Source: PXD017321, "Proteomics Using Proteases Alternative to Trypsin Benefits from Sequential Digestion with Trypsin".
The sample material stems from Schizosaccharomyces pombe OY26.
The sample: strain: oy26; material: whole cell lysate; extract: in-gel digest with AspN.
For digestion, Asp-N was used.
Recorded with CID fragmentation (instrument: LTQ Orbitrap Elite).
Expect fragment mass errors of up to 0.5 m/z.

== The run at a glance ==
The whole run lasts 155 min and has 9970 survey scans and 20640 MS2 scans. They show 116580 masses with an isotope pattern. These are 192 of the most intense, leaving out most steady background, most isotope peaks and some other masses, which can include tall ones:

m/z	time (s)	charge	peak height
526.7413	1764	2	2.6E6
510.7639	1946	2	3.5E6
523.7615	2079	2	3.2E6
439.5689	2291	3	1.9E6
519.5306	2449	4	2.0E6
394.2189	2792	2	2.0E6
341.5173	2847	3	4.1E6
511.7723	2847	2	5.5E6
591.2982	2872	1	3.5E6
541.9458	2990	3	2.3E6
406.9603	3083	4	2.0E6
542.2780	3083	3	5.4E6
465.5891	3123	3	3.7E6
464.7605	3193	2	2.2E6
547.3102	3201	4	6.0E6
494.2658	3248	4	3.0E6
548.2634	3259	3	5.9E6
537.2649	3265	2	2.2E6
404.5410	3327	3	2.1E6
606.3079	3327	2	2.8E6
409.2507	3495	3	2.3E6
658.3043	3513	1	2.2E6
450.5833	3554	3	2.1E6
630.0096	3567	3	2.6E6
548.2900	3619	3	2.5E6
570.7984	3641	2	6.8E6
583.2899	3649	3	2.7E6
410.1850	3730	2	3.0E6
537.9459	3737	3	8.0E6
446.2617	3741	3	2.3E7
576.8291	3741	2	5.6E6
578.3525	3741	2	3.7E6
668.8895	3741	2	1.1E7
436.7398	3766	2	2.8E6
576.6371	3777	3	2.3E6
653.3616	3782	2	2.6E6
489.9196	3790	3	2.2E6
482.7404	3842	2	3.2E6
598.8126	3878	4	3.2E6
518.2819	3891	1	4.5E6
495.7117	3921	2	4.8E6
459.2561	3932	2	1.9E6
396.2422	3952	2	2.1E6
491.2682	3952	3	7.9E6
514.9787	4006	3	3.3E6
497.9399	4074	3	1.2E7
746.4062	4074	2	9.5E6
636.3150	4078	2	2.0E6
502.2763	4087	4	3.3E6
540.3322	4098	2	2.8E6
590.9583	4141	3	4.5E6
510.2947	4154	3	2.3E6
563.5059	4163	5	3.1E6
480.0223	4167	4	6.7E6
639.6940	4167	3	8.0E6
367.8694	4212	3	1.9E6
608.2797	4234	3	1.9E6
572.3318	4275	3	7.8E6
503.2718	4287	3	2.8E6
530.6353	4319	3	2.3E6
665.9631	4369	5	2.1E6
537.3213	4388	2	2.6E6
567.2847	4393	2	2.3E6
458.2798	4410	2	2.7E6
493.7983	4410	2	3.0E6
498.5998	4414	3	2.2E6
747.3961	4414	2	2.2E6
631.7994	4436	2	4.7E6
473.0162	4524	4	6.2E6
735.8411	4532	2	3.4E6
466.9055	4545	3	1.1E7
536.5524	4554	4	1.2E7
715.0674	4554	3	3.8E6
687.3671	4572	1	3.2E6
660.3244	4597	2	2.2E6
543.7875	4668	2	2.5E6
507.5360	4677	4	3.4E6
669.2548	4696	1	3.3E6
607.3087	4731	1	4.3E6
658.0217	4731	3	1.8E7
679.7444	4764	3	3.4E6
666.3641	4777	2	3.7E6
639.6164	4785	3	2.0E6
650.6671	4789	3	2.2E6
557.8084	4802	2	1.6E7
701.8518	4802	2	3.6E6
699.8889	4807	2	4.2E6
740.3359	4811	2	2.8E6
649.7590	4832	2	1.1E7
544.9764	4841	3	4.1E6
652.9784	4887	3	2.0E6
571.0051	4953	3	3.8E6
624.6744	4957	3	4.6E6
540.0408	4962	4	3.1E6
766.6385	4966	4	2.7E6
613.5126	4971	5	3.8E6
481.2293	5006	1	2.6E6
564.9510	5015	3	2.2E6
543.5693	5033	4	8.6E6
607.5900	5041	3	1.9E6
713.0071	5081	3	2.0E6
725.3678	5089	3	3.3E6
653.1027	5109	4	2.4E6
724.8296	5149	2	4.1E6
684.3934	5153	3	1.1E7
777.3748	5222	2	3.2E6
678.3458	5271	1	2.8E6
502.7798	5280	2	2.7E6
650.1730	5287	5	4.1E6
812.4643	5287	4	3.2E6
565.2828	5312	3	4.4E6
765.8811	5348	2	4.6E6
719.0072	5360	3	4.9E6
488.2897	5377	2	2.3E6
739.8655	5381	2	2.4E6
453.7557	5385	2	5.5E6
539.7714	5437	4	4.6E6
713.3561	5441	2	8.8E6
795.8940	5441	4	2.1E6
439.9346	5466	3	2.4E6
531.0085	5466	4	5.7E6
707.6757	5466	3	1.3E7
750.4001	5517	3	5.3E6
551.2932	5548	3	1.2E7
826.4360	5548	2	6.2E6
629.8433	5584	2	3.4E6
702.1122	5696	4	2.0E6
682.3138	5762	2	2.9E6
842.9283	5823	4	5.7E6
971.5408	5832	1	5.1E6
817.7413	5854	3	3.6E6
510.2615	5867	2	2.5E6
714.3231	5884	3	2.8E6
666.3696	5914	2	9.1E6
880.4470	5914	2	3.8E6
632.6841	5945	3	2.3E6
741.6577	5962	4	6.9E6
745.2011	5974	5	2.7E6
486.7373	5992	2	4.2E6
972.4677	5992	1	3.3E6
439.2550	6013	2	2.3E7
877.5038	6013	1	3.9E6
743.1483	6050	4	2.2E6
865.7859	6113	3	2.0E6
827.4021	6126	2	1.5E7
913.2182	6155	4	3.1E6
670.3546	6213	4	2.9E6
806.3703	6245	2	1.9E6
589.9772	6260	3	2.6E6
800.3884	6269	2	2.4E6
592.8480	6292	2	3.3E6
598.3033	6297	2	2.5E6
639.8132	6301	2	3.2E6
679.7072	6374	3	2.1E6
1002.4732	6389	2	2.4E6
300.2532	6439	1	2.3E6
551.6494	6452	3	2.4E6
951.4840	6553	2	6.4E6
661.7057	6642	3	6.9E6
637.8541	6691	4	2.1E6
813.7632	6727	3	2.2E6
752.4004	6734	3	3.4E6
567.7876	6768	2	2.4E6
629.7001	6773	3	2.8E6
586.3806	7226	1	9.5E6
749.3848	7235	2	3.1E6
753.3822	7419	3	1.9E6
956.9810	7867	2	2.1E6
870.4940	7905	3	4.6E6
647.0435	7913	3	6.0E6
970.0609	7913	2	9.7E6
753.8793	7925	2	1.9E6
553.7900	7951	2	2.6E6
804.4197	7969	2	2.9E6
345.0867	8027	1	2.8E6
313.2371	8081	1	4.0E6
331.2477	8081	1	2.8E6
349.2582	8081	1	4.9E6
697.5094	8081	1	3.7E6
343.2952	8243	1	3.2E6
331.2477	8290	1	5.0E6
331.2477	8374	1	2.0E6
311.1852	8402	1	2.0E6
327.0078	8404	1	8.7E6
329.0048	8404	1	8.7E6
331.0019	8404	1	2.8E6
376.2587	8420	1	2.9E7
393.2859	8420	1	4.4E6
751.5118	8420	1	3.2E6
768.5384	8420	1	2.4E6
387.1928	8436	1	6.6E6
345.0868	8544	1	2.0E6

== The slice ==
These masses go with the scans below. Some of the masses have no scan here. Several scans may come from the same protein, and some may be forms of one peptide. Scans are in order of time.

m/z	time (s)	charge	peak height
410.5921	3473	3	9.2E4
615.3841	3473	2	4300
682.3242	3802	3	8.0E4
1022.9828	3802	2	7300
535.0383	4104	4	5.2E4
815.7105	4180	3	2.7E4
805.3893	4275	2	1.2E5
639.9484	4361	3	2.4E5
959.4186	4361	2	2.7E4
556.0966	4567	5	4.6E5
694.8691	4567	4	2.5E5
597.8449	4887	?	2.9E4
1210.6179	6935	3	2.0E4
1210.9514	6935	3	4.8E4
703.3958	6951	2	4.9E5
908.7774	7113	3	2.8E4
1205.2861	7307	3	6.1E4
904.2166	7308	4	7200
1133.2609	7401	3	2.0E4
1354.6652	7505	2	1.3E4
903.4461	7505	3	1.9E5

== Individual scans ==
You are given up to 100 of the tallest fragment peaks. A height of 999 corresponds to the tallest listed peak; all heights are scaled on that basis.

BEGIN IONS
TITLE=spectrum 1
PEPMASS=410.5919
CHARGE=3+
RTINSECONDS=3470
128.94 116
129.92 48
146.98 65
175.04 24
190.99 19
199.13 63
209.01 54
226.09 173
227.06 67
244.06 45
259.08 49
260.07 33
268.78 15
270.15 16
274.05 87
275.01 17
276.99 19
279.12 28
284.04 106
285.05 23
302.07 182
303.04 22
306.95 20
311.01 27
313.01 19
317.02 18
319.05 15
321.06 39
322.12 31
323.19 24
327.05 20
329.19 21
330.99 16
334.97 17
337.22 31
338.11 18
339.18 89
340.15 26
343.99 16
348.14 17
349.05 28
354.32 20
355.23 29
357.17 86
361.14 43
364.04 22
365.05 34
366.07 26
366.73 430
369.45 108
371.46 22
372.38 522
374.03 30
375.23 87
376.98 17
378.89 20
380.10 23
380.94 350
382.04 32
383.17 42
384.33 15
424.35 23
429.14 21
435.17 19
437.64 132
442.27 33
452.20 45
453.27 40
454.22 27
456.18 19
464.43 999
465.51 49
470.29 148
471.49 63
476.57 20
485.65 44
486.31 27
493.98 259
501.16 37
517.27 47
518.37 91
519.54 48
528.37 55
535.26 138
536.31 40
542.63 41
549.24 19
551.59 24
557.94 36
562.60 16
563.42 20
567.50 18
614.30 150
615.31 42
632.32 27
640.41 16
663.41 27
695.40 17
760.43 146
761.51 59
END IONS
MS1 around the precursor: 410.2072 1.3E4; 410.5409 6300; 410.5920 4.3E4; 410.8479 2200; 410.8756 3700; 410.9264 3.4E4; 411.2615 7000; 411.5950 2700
Annotation: 146.98 (y1); 226.09 (b2-H2O); 244.06 (b2); 284.04 (b5^2); 329.19 (a3); 339.18 (b3-H2O or b6-H2O^2); 357.17 (b3); 372.38 (y9^3); 380.94 (y6^2); 437.64 (y7^2); 452.20 (b4-H2O); 470.29 (b4); 493.98 (y8^2); 535.26 (y4); 536.31 (y4 isotope); 663.41 (y5); 760.43 (y6); 761.51 (y6 isotope)
Likeliest peptide: DKIIPKQFLK
Est. probability: 0.99
Runners-up: none

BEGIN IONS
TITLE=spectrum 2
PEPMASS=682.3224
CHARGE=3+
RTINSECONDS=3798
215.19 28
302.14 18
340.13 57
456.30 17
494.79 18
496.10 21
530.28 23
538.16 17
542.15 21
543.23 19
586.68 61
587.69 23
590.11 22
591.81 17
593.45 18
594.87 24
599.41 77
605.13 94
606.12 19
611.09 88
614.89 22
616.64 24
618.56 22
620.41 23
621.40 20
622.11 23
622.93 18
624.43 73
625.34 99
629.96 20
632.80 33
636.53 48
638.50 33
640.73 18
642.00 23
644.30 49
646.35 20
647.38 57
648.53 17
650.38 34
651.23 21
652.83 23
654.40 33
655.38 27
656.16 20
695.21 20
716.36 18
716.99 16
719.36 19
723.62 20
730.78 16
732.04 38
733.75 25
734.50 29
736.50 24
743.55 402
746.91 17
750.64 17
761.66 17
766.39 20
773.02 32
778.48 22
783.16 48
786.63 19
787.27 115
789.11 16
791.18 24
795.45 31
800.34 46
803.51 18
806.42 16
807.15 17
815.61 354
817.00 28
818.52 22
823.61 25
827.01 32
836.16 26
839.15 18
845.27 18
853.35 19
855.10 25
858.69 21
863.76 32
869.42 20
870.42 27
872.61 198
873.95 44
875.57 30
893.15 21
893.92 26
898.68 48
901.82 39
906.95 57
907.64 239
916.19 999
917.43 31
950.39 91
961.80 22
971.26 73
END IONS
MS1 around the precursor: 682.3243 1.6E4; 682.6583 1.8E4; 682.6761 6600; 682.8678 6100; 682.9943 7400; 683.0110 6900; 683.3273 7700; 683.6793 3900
Annotation: 215.19 (b2); 340.13 (y3); 605.13 (y17-H2O^3); 611.09 (y17^3); 743.55 (y13^2); 787.27 (y14^2 or b15-H2O^2); 815.61 (y15^2); 872.61 (y16^2); 916.19 (y17^2)
Likeliest peptide: DVSNGSPSIITNKNYDPSH
Est. probability: 0.99
Runners-up: none

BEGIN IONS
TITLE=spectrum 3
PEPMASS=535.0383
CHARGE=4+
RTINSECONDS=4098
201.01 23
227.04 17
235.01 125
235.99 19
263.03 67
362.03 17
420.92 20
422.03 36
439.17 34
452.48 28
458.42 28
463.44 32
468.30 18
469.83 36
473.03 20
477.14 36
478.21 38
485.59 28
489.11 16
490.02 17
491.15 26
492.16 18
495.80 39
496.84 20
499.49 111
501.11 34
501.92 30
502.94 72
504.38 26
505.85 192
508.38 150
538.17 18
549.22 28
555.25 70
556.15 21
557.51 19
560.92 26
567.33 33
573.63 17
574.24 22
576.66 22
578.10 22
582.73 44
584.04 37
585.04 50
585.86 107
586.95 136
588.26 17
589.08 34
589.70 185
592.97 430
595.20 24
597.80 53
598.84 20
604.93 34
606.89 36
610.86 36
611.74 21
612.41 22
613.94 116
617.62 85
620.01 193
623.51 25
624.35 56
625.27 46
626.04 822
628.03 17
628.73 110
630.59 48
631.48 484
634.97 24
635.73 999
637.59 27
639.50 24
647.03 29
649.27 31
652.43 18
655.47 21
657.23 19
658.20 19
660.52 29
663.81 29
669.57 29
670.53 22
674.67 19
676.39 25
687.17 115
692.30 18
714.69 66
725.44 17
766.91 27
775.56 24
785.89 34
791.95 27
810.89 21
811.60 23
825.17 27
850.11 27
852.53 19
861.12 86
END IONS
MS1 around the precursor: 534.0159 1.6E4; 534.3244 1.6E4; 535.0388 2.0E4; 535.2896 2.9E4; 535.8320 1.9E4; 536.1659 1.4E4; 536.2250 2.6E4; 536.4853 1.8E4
Annotation: 235.01 (a2); 263.03 (b2); 439.17 (y4); 592.97 (y15^3); 620.01 (y16-H2O^3 or y16-NH3^3); 626.04 (y16^3); 639.50 (y6)
Likeliest peptide: DFVLNREPYRHATVLVAH
Est. probability: 0.90
Runners-up: none

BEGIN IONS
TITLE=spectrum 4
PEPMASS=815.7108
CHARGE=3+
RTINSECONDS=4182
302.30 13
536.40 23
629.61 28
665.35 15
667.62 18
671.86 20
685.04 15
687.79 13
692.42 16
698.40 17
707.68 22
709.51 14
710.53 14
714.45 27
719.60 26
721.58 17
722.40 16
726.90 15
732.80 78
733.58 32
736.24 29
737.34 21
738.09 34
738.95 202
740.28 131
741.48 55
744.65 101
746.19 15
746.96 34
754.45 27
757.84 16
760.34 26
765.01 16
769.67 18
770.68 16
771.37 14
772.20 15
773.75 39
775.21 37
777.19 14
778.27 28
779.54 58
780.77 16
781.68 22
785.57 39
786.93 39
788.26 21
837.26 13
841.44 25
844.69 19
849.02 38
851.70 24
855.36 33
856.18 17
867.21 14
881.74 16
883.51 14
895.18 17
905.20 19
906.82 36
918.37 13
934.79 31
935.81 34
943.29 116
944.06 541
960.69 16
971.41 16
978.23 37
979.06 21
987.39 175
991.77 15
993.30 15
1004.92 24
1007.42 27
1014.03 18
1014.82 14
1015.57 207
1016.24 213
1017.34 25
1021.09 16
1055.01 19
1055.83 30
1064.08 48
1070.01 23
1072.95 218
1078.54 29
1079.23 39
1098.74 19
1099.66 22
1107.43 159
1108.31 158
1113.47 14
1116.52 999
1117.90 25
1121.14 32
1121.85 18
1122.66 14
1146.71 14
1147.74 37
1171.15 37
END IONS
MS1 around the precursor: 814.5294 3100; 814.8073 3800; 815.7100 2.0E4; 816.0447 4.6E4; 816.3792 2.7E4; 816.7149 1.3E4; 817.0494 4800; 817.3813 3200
Against scan 2, the neutral mass is about 400.17 Da heavier. Moved by the same mass, divided by the ion's charge: scan 2's y3 to 740.28 (y7 here), y13^2 to 943.29 (y17^2 here), y15^2 to 1015.57 (y19^2 here), y16^2 to 1072.95 (y20^2 here), y17^3 to 744.65 (y21^3 here).
Annotation: 536.40 (b11^2); 714.45 (b14^2); 740.28 (y7); 744.65 (y21^3); 855.36 (y8); 856.18 (y8 isotope); 943.29 (y17^2); 987.39 (y18^2); 1015.57 (y19^2); 1072.95 (y20^2); 1107.43 (y21-H2O^2 or y21-NH3^2); 1121.14 (b21^2)
Likeliest peptide: DVSNGSPSIITNKNYDPSHDVEG
Est. probability: 0.99
Runners-up: none

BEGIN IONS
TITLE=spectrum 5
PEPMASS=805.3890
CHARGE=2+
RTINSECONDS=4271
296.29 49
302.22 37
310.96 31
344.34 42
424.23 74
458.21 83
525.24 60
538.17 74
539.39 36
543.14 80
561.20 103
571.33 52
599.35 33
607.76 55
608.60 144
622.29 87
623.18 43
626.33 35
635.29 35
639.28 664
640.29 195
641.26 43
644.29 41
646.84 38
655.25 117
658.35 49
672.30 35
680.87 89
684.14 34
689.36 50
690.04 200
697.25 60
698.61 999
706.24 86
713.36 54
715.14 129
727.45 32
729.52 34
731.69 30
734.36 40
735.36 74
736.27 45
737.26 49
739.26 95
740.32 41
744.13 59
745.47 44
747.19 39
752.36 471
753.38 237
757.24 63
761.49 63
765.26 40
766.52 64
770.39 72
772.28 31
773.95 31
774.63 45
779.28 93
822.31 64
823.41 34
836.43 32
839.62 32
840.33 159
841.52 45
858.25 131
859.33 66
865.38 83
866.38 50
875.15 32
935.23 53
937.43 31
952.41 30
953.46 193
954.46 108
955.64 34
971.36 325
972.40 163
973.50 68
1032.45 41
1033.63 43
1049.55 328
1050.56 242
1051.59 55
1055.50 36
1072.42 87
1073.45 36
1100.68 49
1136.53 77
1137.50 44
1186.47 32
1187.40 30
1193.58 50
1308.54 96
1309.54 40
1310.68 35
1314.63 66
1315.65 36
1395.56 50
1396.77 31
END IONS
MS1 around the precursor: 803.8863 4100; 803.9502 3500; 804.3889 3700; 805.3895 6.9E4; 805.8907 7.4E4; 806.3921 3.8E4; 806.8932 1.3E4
Annotation: 302.22 (b3); 424.23 (y3); 525.24 (y9^2); 538.17 (y4); 543.14 (b6-H2O); 561.20 (b6); 622.29 (y5-NH3); 623.18 (y5-NH3 isotope); 639.28 (y5); 640.29 (y5 isotope); 655.25 (y12^2); 698.61 (y13^2); 734.36 (y6-H2O); 735.36 (y6-NH3); 736.27 (y6-NH3 isotope); 752.36 (y6); 753.38 (y6 isotope); 840.33 (b9-H2O); 841.52 (b9-H2O isotope); 858.25 (b9); 859.33 (b9 isotope); 865.38 (y7); 866.38 (y7 isotope); 952.41 (y8); 953.46 (b10-H2O); 954.46 (b10-H2O isotope); 971.36 (b10); 972.40 (b10 isotope); 1032.45 (y9-NH3); 1049.55 (y9); 1050.56 (y9 isotope); 1055.50 (b11-NH3); 1072.42 (b11); 1073.45 (b11 isotope); 1136.53 (y10); 1137.50 (y10 isotope); 1186.47 (b12); 1193.58 (y11); 1308.54 (y12); 1309.54 (y12 isotope); 1314.63 (b13); 1315.65 (b13 isotope); 1395.56 (y13)
Likeliest peptide: DVSN[+0.9840]GSPSIITNKNY
Est. probability: 0.99
Runners-up: none

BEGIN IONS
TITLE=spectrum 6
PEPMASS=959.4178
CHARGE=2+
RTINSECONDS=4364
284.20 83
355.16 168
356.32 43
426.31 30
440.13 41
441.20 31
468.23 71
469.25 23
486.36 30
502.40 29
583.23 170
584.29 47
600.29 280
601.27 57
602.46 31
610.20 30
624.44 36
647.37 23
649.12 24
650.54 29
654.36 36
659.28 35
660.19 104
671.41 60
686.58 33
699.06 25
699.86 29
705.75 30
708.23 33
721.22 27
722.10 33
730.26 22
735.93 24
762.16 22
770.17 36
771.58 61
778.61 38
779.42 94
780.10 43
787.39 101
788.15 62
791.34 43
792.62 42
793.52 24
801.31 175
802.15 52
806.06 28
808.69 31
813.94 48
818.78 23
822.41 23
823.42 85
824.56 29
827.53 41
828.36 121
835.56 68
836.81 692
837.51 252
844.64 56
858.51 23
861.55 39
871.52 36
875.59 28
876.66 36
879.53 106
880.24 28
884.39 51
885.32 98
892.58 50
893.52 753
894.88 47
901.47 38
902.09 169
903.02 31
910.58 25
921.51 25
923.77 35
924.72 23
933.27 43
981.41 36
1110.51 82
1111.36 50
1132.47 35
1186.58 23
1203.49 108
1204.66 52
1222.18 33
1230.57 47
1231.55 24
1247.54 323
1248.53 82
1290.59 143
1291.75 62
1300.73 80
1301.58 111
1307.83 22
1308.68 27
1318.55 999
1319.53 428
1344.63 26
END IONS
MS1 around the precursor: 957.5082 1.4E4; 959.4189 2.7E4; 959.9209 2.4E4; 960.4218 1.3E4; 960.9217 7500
Annotation: 486.36 (y4-NH3); 583.23 (y5-NH3); 584.29 (y5-NH3 isotope); 600.29 (y5); 601.27 (y5 isotope); 671.41 (y6); 721.22 (b7-NH3); 801.31 (b14^2); 836.81 (b15^2); 893.52 (b16^2); 902.09 (y16^2); 981.41 (b9); 1110.51 (b10); 1111.36 (b10 isotope); 1230.57 (b11-NH3); 1231.55 (b11-NH3 isotope); 1247.54 (b11); 1248.53 (b11 isotope); 1290.59 (a12); 1300.73 (b12-H2O); 1301.58 (b12-NH3); 1318.55 (b12); 1319.53 (b12 isotope)
Likeliest peptide: DNFGC[+57.0215]GSSREHAPWALN
Est. probability: 0.99
Runners-up: none

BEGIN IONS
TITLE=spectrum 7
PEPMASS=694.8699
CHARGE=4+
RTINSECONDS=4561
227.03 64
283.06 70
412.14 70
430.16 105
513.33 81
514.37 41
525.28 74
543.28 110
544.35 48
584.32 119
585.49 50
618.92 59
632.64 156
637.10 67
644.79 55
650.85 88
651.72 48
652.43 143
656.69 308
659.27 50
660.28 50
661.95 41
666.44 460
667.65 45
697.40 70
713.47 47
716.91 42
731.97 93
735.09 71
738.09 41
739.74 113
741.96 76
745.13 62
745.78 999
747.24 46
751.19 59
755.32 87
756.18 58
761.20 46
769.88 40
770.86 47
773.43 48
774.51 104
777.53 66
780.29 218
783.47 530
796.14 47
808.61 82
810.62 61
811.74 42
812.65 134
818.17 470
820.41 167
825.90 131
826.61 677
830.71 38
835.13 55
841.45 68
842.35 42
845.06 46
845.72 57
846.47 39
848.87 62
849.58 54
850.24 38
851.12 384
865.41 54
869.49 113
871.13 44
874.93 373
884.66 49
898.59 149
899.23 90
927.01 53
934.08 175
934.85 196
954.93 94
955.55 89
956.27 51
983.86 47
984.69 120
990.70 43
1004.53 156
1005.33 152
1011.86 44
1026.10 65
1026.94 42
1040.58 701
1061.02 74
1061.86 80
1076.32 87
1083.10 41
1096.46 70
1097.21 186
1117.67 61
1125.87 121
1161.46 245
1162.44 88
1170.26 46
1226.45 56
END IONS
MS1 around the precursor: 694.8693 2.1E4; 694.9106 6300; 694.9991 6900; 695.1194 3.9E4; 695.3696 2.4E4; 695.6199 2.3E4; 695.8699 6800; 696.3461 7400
Annotation: 227.03 (y2); 412.14 (b4-H2O); 430.16 (b4); 525.28 (b5-H2O); 543.28 (b5); 544.35 (b5 isotope); 632.64 (y11^2); 745.78 (y19^3); 755.32 (b7); 780.29 (b20^3); 783.47 (y20^3); 818.17 (b21^3); 851.12 (b22^3); 874.93 (b23^3); 1117.67 (y19^2)
Likeliest peptide: DGKEIPDFVLNREPYRHATVLVAH
Est. probability: 0.98
Runners-up: none

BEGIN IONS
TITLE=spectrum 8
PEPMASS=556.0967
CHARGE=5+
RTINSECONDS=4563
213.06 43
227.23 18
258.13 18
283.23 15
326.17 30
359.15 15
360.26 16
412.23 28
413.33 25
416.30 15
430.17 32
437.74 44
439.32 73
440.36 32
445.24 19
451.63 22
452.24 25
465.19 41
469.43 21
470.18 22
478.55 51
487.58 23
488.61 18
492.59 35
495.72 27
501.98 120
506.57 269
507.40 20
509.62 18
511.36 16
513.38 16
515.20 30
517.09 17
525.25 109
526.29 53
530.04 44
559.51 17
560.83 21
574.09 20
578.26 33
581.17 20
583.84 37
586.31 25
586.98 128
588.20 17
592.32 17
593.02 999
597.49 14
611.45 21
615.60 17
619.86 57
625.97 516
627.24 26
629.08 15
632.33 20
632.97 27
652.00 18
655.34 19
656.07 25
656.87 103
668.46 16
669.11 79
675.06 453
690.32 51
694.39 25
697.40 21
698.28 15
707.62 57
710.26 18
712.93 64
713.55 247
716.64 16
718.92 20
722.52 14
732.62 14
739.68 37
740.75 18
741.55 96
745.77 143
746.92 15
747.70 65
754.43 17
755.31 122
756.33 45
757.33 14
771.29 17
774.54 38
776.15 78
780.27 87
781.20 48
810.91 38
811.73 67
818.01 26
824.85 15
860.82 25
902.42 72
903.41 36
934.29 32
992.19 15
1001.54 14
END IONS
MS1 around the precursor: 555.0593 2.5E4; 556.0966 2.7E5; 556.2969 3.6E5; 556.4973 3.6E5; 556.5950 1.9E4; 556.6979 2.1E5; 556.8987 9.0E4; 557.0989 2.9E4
The same neutral mass as scan 7, at another charge and at about the same time. Recurring here: that scan's b4, b7, b20^3 and y19^3.
Annotation: 326.17 (y3); 412.23 (b4-H2O); 430.17 (b4); 439.32 (y4); 525.25 (b5-H2O); 593.02 (y15^3); 625.97 (y16^3); 675.06 (y17^3); 745.77 (y19^3); 755.31 (b7); 756.33 (b7 isotope); 780.27 (b20^3); 902.42 (b8); 903.41 (b8 isotope)
Likeliest peptide: DGKEIPDFVLNREPYRHATVLVAH
Est. probability: 0.99
Runners-up: none

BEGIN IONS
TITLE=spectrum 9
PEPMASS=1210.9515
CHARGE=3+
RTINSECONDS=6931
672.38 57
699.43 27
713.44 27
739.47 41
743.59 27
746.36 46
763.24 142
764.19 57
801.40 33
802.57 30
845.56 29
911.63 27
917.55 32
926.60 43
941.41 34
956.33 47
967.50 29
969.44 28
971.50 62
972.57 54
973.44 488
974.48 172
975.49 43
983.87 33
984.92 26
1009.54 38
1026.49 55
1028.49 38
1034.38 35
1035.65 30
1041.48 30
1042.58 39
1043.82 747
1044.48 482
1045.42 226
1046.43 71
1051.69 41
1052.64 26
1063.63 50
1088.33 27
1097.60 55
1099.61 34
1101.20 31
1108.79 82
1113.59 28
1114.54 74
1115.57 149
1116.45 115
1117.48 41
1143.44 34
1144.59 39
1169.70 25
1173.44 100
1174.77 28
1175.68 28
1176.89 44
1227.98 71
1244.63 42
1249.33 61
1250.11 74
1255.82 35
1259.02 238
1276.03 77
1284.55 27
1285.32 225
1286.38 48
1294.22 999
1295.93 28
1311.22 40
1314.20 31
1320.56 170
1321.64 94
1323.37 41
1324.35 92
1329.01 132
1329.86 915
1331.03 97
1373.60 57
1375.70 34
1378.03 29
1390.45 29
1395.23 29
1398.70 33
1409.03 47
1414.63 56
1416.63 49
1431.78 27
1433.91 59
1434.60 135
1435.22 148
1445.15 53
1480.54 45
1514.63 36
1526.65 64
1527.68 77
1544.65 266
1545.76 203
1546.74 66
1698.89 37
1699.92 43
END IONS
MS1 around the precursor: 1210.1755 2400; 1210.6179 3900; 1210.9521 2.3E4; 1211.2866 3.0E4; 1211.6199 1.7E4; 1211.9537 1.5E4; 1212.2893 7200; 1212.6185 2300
Annotation: 672.38 (b7); 763.24 (y7); 764.19 (y7 isotope); 969.44 (b11-NH3); 973.44 (y9); 974.48 (y9 isotope); 1026.49 (y10-H2O); 1043.82 (y20^2); 1044.48 (y10); 1045.42 (y10 isotope); 1115.57 (y11); 1116.45 (y11 isotope); 1173.44 (b25^2); 1259.02 (b27^2); 1285.32 (b28-H2O^2); 1294.22 (b28^2); 1320.56 (b29-H2O^2); 1329.86 (b29^2); 1375.70 (b16); 1435.22 (b31^2); 1527.68 (b18-H2O); 1698.89 (b36^2)
Likeliest peptide: DGIATN[+0.9840]VAGSVSSGSAGIPKFTVVEGIAAPLPM[+15.9949]ANVDT
Est. probability: 0.85
Runners-up: DGIATNVAGSVSSGSAGIPKFTVVEGIAAPLPM[+15.9949]ANVDT at M+1 [0.05]

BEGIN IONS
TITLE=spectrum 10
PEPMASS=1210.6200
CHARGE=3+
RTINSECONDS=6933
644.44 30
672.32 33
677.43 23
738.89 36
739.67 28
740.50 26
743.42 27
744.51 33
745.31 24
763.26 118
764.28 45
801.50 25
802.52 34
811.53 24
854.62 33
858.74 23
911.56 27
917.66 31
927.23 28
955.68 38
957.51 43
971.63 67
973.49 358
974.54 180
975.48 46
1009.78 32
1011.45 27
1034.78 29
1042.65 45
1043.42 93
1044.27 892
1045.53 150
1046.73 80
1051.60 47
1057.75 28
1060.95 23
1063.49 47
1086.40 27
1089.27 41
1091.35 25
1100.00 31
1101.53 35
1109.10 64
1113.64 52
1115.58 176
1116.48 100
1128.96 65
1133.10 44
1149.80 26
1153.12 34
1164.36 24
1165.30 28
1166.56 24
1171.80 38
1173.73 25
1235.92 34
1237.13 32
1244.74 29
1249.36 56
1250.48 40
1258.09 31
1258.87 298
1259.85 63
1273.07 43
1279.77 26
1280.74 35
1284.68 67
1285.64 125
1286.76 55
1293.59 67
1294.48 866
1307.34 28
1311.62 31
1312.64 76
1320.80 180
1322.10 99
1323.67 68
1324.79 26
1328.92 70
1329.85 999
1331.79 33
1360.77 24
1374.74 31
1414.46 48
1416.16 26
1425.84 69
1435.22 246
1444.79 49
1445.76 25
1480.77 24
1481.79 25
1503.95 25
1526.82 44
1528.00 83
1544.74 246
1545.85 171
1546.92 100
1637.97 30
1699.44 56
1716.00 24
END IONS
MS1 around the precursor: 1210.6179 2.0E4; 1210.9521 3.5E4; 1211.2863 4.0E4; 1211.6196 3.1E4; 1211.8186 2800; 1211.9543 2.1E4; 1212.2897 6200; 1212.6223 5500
Against scan 9, this peptide measures about 0.99 Da lighter. Recurring here: scan 9's y7, y9, y11 and y20^2.
Annotation: 763.26 (y7); 764.28 (y7 isotope); 973.49 (y9); 974.54 (y9 isotope); 1043.42 (y20^2); 1115.58 (y11); 1116.48 (y11 isotope); 1279.77 (y26^2); 1285.64 (y13); 1286.76 (y13 isotope); 1374.74 (b16); 1444.79 (y30^2); 1544.74 (b18); 1545.85 (b18 isotope)
Likeliest peptide: DGIATNVAGSVSSGSAGIPKFTVVEGIAAPLPM[+15.9949]ANVDT
Est. probability: 0.90
Runners-up: none

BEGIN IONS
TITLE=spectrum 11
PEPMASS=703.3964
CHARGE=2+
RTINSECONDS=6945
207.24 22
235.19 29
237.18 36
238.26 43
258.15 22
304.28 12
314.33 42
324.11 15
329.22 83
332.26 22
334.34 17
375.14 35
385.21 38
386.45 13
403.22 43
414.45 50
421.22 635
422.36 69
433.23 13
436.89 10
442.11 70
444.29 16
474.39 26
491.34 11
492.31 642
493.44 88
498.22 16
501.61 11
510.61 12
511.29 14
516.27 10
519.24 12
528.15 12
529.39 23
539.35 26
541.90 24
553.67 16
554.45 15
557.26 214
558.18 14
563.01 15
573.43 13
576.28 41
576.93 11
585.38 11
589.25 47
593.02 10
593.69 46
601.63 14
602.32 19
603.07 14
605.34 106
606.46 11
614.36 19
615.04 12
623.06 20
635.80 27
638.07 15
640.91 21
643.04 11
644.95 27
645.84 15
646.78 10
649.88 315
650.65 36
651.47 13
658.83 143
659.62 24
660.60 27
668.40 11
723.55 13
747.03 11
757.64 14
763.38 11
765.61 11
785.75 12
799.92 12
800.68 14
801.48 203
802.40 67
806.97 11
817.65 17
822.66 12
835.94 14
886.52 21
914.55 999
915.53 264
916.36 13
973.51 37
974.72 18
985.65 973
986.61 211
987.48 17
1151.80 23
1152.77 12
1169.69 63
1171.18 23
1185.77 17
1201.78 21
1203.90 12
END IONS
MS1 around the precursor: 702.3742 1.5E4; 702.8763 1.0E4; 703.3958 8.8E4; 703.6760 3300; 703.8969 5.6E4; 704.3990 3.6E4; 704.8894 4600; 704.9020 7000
Annotation: 235.19 (a2); 237.18 (y2); 403.22 (y4-H2O); 421.22 (y4); 422.36 (y4 isotope); 492.31 (y5); 493.44 (y5 isotope); 589.25 (b5); 605.34 (y6); 606.46 (y6 isotope); 649.88 (b12-H2O^2); 658.83 (b12^2); 801.48 (b7); 802.40 (b7 isotope); 886.52 (a8); 914.55 (b8); 915.53 (b8 isotope); 973.51 (y9); 985.65 (b9); 986.61 (b9 isotope); 1151.80 (b11-H2O); 1152.77 (b11-H2O isotope); 1169.69 (b11)
Likeliest peptide: DFGIRVIIAPSFA
Est. probability: 0.99
Runners-up: none

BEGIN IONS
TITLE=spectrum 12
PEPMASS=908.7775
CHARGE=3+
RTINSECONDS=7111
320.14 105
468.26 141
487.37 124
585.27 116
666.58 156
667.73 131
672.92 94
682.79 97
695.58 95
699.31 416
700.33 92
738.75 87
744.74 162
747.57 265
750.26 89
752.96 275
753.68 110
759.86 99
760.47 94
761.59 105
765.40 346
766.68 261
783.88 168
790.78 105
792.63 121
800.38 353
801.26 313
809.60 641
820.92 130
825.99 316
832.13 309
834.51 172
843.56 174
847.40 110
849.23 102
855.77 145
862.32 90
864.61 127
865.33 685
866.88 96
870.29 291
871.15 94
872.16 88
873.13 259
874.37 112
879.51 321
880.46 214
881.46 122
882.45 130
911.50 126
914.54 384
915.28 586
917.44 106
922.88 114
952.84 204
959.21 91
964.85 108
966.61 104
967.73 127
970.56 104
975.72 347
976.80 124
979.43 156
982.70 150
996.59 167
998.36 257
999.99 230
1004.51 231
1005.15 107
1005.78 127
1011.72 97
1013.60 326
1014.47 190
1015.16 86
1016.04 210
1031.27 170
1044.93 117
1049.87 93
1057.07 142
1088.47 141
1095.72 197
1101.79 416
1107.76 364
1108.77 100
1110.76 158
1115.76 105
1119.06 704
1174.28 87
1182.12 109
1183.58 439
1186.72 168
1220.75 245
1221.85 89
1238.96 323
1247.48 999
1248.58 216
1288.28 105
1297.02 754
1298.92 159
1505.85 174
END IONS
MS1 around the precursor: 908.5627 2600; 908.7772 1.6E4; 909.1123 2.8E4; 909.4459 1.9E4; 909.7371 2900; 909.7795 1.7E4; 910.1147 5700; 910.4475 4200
Annotation: 699.31 (y6); 700.33 (y6 isotope); 752.96 (b12^2); 800.38 (y7); 809.60 (b13^2); 911.50 (b7); 914.54 (b15^2); 1013.60 (b17^2); 1101.79 (y19^2); 1107.76 (y10); 1108.77 (y10 isotope); 1220.75 (y11); 1221.85 (y11 isotope); 1247.48 (b21^2); 1297.02 (b22^2)
Likeliest peptide: DIFFNNC[+57.0215]FKNGM[+15.9949]LPIPTPIEQVN
Est. probability: 0.99
Runners-up: none

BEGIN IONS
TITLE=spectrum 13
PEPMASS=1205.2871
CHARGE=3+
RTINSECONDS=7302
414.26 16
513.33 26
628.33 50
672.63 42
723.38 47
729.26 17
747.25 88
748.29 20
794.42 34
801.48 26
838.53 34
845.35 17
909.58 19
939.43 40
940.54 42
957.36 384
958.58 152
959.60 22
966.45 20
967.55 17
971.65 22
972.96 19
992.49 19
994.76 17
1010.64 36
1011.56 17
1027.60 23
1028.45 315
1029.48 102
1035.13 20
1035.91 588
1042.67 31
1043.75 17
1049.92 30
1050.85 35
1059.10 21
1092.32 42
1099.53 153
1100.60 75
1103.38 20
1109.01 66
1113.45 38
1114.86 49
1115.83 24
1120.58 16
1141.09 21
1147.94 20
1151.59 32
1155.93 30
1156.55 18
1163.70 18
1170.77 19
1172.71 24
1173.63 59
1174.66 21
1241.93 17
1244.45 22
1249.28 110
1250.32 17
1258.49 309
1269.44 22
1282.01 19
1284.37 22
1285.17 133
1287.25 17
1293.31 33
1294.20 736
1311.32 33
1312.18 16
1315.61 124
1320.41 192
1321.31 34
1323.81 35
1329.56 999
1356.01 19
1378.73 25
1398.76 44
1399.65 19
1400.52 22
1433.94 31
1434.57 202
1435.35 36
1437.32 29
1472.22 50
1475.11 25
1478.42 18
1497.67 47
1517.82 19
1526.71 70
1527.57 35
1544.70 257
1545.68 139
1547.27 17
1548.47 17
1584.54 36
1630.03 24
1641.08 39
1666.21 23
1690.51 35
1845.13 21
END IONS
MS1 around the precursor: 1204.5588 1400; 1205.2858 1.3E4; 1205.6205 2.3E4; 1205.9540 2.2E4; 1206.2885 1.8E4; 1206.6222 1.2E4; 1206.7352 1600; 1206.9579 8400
Relative to scan 10, the neutral mass is about 16.00 Da lighter. The peaks in common include that scan's b18. Moved by the same mass, divided by the ion's charge: that scan's y7 to 747.25, y9 to 957.36, y11 to 1099.53, y20^2 to 1035.91.
Annotation: 747.25 (y7); 748.29 (y7 isotope); 939.43 (y9-H2O); 957.36 (y9); 1028.45 (y10); 1029.48 (y10 isotope); 1035.91 (y20^2); 1059.10 (b23^2); 1099.53 (y11); 1100.60 (y11 isotope); 1249.28 (b27-H2O^2); 1258.49 (b27^2); 1315.61 (y27^2); 1320.41 (b29-H2O^2); 1329.56 (b29^2); 1398.76 (y14); 1399.65 (y14 isotope); 1434.57 (b31^2); 1472.22 (y31^2); 1497.67 (y15); 1526.71 (b18-H2O); 1527.57 (b18-H2O isotope); 1544.70 (b18); 1545.68 (b18 isotope); 1690.51 (b36^2)
Likeliest peptide: DGIATNVAGSVSSGSAGIPKFTVVEGIAAPLPMANVDT
Est. probability: 0.90
Runners-up: none

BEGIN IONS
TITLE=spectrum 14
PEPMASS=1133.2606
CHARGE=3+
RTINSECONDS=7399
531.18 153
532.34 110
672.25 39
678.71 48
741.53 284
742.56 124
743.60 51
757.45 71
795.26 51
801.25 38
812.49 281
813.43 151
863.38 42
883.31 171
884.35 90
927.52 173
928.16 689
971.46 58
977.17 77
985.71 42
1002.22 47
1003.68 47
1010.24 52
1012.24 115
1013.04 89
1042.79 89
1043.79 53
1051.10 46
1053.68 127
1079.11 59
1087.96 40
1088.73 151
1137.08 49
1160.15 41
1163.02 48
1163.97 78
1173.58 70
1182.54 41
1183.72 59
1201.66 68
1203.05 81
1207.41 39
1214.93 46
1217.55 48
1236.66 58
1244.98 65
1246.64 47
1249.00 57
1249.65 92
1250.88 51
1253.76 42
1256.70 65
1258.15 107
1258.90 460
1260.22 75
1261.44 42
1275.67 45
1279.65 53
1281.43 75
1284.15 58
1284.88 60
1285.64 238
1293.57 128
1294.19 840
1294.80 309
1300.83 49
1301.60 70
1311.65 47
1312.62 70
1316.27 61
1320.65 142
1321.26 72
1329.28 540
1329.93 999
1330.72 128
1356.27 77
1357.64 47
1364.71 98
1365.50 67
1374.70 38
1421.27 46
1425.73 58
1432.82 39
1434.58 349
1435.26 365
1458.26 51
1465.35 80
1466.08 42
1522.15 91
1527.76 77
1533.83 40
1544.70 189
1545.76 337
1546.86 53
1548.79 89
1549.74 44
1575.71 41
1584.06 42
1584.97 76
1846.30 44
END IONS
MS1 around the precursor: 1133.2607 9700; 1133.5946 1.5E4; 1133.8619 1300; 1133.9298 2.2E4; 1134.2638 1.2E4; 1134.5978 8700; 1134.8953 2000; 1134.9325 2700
Against scan 13, this peptide measures about 216.08 Da lighter. The peaks in common include that scan's b18, b27^2 and b31^2. Shifted by that mass: scan 13's y7 to 531.18 (y5 here), y9 to 741.53 (y7 here), y10 to 812.49 (y8 here), y11 to 883.31 (y9 here), y14 to 1182.54 (y12 here).
Annotation: 531.18 (y5); 741.53 (y7); 812.49 (y8); 813.43 (y8 isotope); 883.31 (y9); 884.35 (y9 isotope); 927.52 (y18^2); 985.71 (b11); 1053.68 (y11); 1182.54 (y12); 1201.66 (b26^2); 1207.41 (y25^2); 1249.65 (b27-NH3^2 or b27-H2O^2); 1256.70 (y26^2); 1258.15 (b27^2); 1285.64 (b15-H2O); 1293.57 (b28^2); 1357.64 (b16-NH3); 1364.71 (y29^2); 1374.70 (b16); 1434.58 (b31^2); 1544.70 (b18); 1548.79 (b33^2); 1584.06 (b34^2)
Likeliest peptide: DGIATNVAGSVSSGSAGIPKFTVVEGIAAPLPMANV
Est. probability: 0.90
Runners-up: none

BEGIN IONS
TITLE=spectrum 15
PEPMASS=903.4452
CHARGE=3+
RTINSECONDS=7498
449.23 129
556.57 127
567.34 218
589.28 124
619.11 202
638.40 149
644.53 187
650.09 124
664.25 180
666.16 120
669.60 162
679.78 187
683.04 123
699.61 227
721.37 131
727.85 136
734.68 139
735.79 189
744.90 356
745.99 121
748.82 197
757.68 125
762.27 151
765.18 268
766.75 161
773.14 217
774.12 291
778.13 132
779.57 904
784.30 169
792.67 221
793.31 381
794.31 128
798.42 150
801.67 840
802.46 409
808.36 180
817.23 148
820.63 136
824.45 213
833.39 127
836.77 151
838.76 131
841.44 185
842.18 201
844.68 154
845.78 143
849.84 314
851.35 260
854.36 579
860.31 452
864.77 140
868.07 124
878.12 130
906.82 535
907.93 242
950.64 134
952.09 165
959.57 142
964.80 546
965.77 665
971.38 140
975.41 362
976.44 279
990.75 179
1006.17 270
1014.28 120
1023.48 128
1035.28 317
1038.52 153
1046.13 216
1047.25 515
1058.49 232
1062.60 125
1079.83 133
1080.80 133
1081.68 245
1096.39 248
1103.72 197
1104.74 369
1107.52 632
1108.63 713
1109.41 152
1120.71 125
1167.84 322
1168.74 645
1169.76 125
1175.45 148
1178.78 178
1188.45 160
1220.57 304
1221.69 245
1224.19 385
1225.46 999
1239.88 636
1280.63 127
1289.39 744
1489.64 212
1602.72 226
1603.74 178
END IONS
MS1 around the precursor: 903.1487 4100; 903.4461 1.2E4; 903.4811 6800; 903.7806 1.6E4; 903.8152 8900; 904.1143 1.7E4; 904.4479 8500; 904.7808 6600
Against scan 12, the neutral mass is about 16.00 Da lighter. Recurring here: that scan's y10 and y11. Shifted by that mass, divided by the ion's charge: that scan's b12^2 to 744.90, b13^2 to 801.67, b15^2 to 906.82.
Annotation: 744.90 (b12^2); 801.67 (b13^2); 849.84 (b14^2); 906.82 (b15^2); 1058.49 (b8); 1107.52 (y10); 1175.45 (b20^2); 1220.57 (y11); 1221.69 (y11 isotope)
Likeliest peptide: DIFFNNC[+57.0215]FKNGMLPIPTPIEQVN
Est. probability: 0.90
Runners-up: none

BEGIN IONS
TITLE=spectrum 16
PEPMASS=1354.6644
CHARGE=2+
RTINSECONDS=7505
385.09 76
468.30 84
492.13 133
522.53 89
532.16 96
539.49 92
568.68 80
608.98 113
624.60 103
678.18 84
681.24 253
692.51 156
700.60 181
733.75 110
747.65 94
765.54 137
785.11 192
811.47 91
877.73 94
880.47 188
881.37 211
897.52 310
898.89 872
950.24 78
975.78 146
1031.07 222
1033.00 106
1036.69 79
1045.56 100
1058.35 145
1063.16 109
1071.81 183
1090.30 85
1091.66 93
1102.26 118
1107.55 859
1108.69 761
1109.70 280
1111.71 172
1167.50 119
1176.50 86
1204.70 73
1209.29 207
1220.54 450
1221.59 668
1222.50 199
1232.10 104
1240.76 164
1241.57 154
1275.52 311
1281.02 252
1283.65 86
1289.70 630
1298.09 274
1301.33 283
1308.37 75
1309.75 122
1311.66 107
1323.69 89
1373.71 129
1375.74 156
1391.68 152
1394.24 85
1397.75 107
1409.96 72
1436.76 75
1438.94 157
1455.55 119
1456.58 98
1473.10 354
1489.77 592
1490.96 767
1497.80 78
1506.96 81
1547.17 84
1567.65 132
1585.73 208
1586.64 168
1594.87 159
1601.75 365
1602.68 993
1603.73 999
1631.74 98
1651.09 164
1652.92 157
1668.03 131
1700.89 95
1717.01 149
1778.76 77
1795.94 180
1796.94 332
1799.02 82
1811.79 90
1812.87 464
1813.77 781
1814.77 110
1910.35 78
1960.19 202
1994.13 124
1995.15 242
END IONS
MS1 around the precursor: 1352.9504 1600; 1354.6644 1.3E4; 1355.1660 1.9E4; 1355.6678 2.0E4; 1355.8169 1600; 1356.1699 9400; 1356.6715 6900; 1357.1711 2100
The same neutral mass as scan 15, at another charge and at about the same time. The peaks in common include that scan's b8, y10 and y11.
Annotation: 880.47 (y8-NH3); 897.52 (y8); 1036.69 (y18^2); 1058.35 (b8); 1107.55 (y10); 1108.69 (y10 isotope); 1220.54 (y11); 1240.76 (y21^2); 1283.65 (b10-NH3); 1391.68 (y13-NH3); 1601.75 (b13); 1651.09 (y15); 1811.79 (b15)
Likeliest peptide: DIFFNNC[+57.0215]FKNGMLPIPTPIEQVN
Est. probability: 0.90
Runners-up: none

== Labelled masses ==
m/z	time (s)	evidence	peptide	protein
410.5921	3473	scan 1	DKIIPKQFLK	leu2
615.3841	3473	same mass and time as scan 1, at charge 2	DKIIPKQFLK	leu2
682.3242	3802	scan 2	DVSNGSPSIITNKNYDPSH	leu2
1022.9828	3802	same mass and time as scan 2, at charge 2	DVSNGSPSIITNKNYDPSH	leu2
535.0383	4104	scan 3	DFVLNREPYRHATVLVAH	leu2
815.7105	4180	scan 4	DVSNGSPSIITNKNYDPSHDVEG	leu2
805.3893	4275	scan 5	DVSN[+0.9840]GSPSIITNKNY	leu2
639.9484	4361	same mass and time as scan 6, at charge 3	DNFGC[+57.0215]GSSREHAPWALN	leu2
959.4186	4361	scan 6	DNFGC[+57.0215]GSSREHAPWALN	leu2
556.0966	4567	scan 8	DGKEIPDFVLNREPYRHATVLVAH	leu2
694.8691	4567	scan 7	DGKEIPDFVLNREPYRHATVLVAH	leu2
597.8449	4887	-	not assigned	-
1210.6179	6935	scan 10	DGIATNVAGSVSSGSAGIPKFTVVEGIAAPLPM[+15.9949]ANVDT	leu2
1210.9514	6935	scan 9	DGIATN[+0.9840]VAGSVSSGSAGIPKFTVVEGIAAPLPM[+15.9949]ANVDT	leu2
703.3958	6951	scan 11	DFGIRVIIAPSFA	leu2
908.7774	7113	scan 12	DIFFNNC[+57.0215]FKNGM[+15.9949]LPIPTPIEQVN	leu2
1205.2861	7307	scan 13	DGIATNVAGSVSSGSAGIPKFTVVEGIAAPLPMANVDT	leu2
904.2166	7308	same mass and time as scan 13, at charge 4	DGIATNVAGSVSSGSAGIPKFTVVEGIAAPLPMANVDT	leu2
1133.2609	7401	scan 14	DGIATNVAGSVSSGSAGIPKFTVVEGIAAPLPMANV	leu2
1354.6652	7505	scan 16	DIFFNNC[+57.0215]FKNGMLPIPTPIEQVN	leu2
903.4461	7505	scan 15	DIFFNNC[+57.0215]FKNGMLPIPTPIEQVN	leu2

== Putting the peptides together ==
- Scans 1, 2, 3, 4, 5, 6, 7, 8, 9, 10, 11, 12, 13, 14, 15 and 16: 11 peptides of 3-isopropylmalate dehydratase (leu2, O14289). These scans cover residues 481-503, 520-567 and 587-663 of its 758 residues.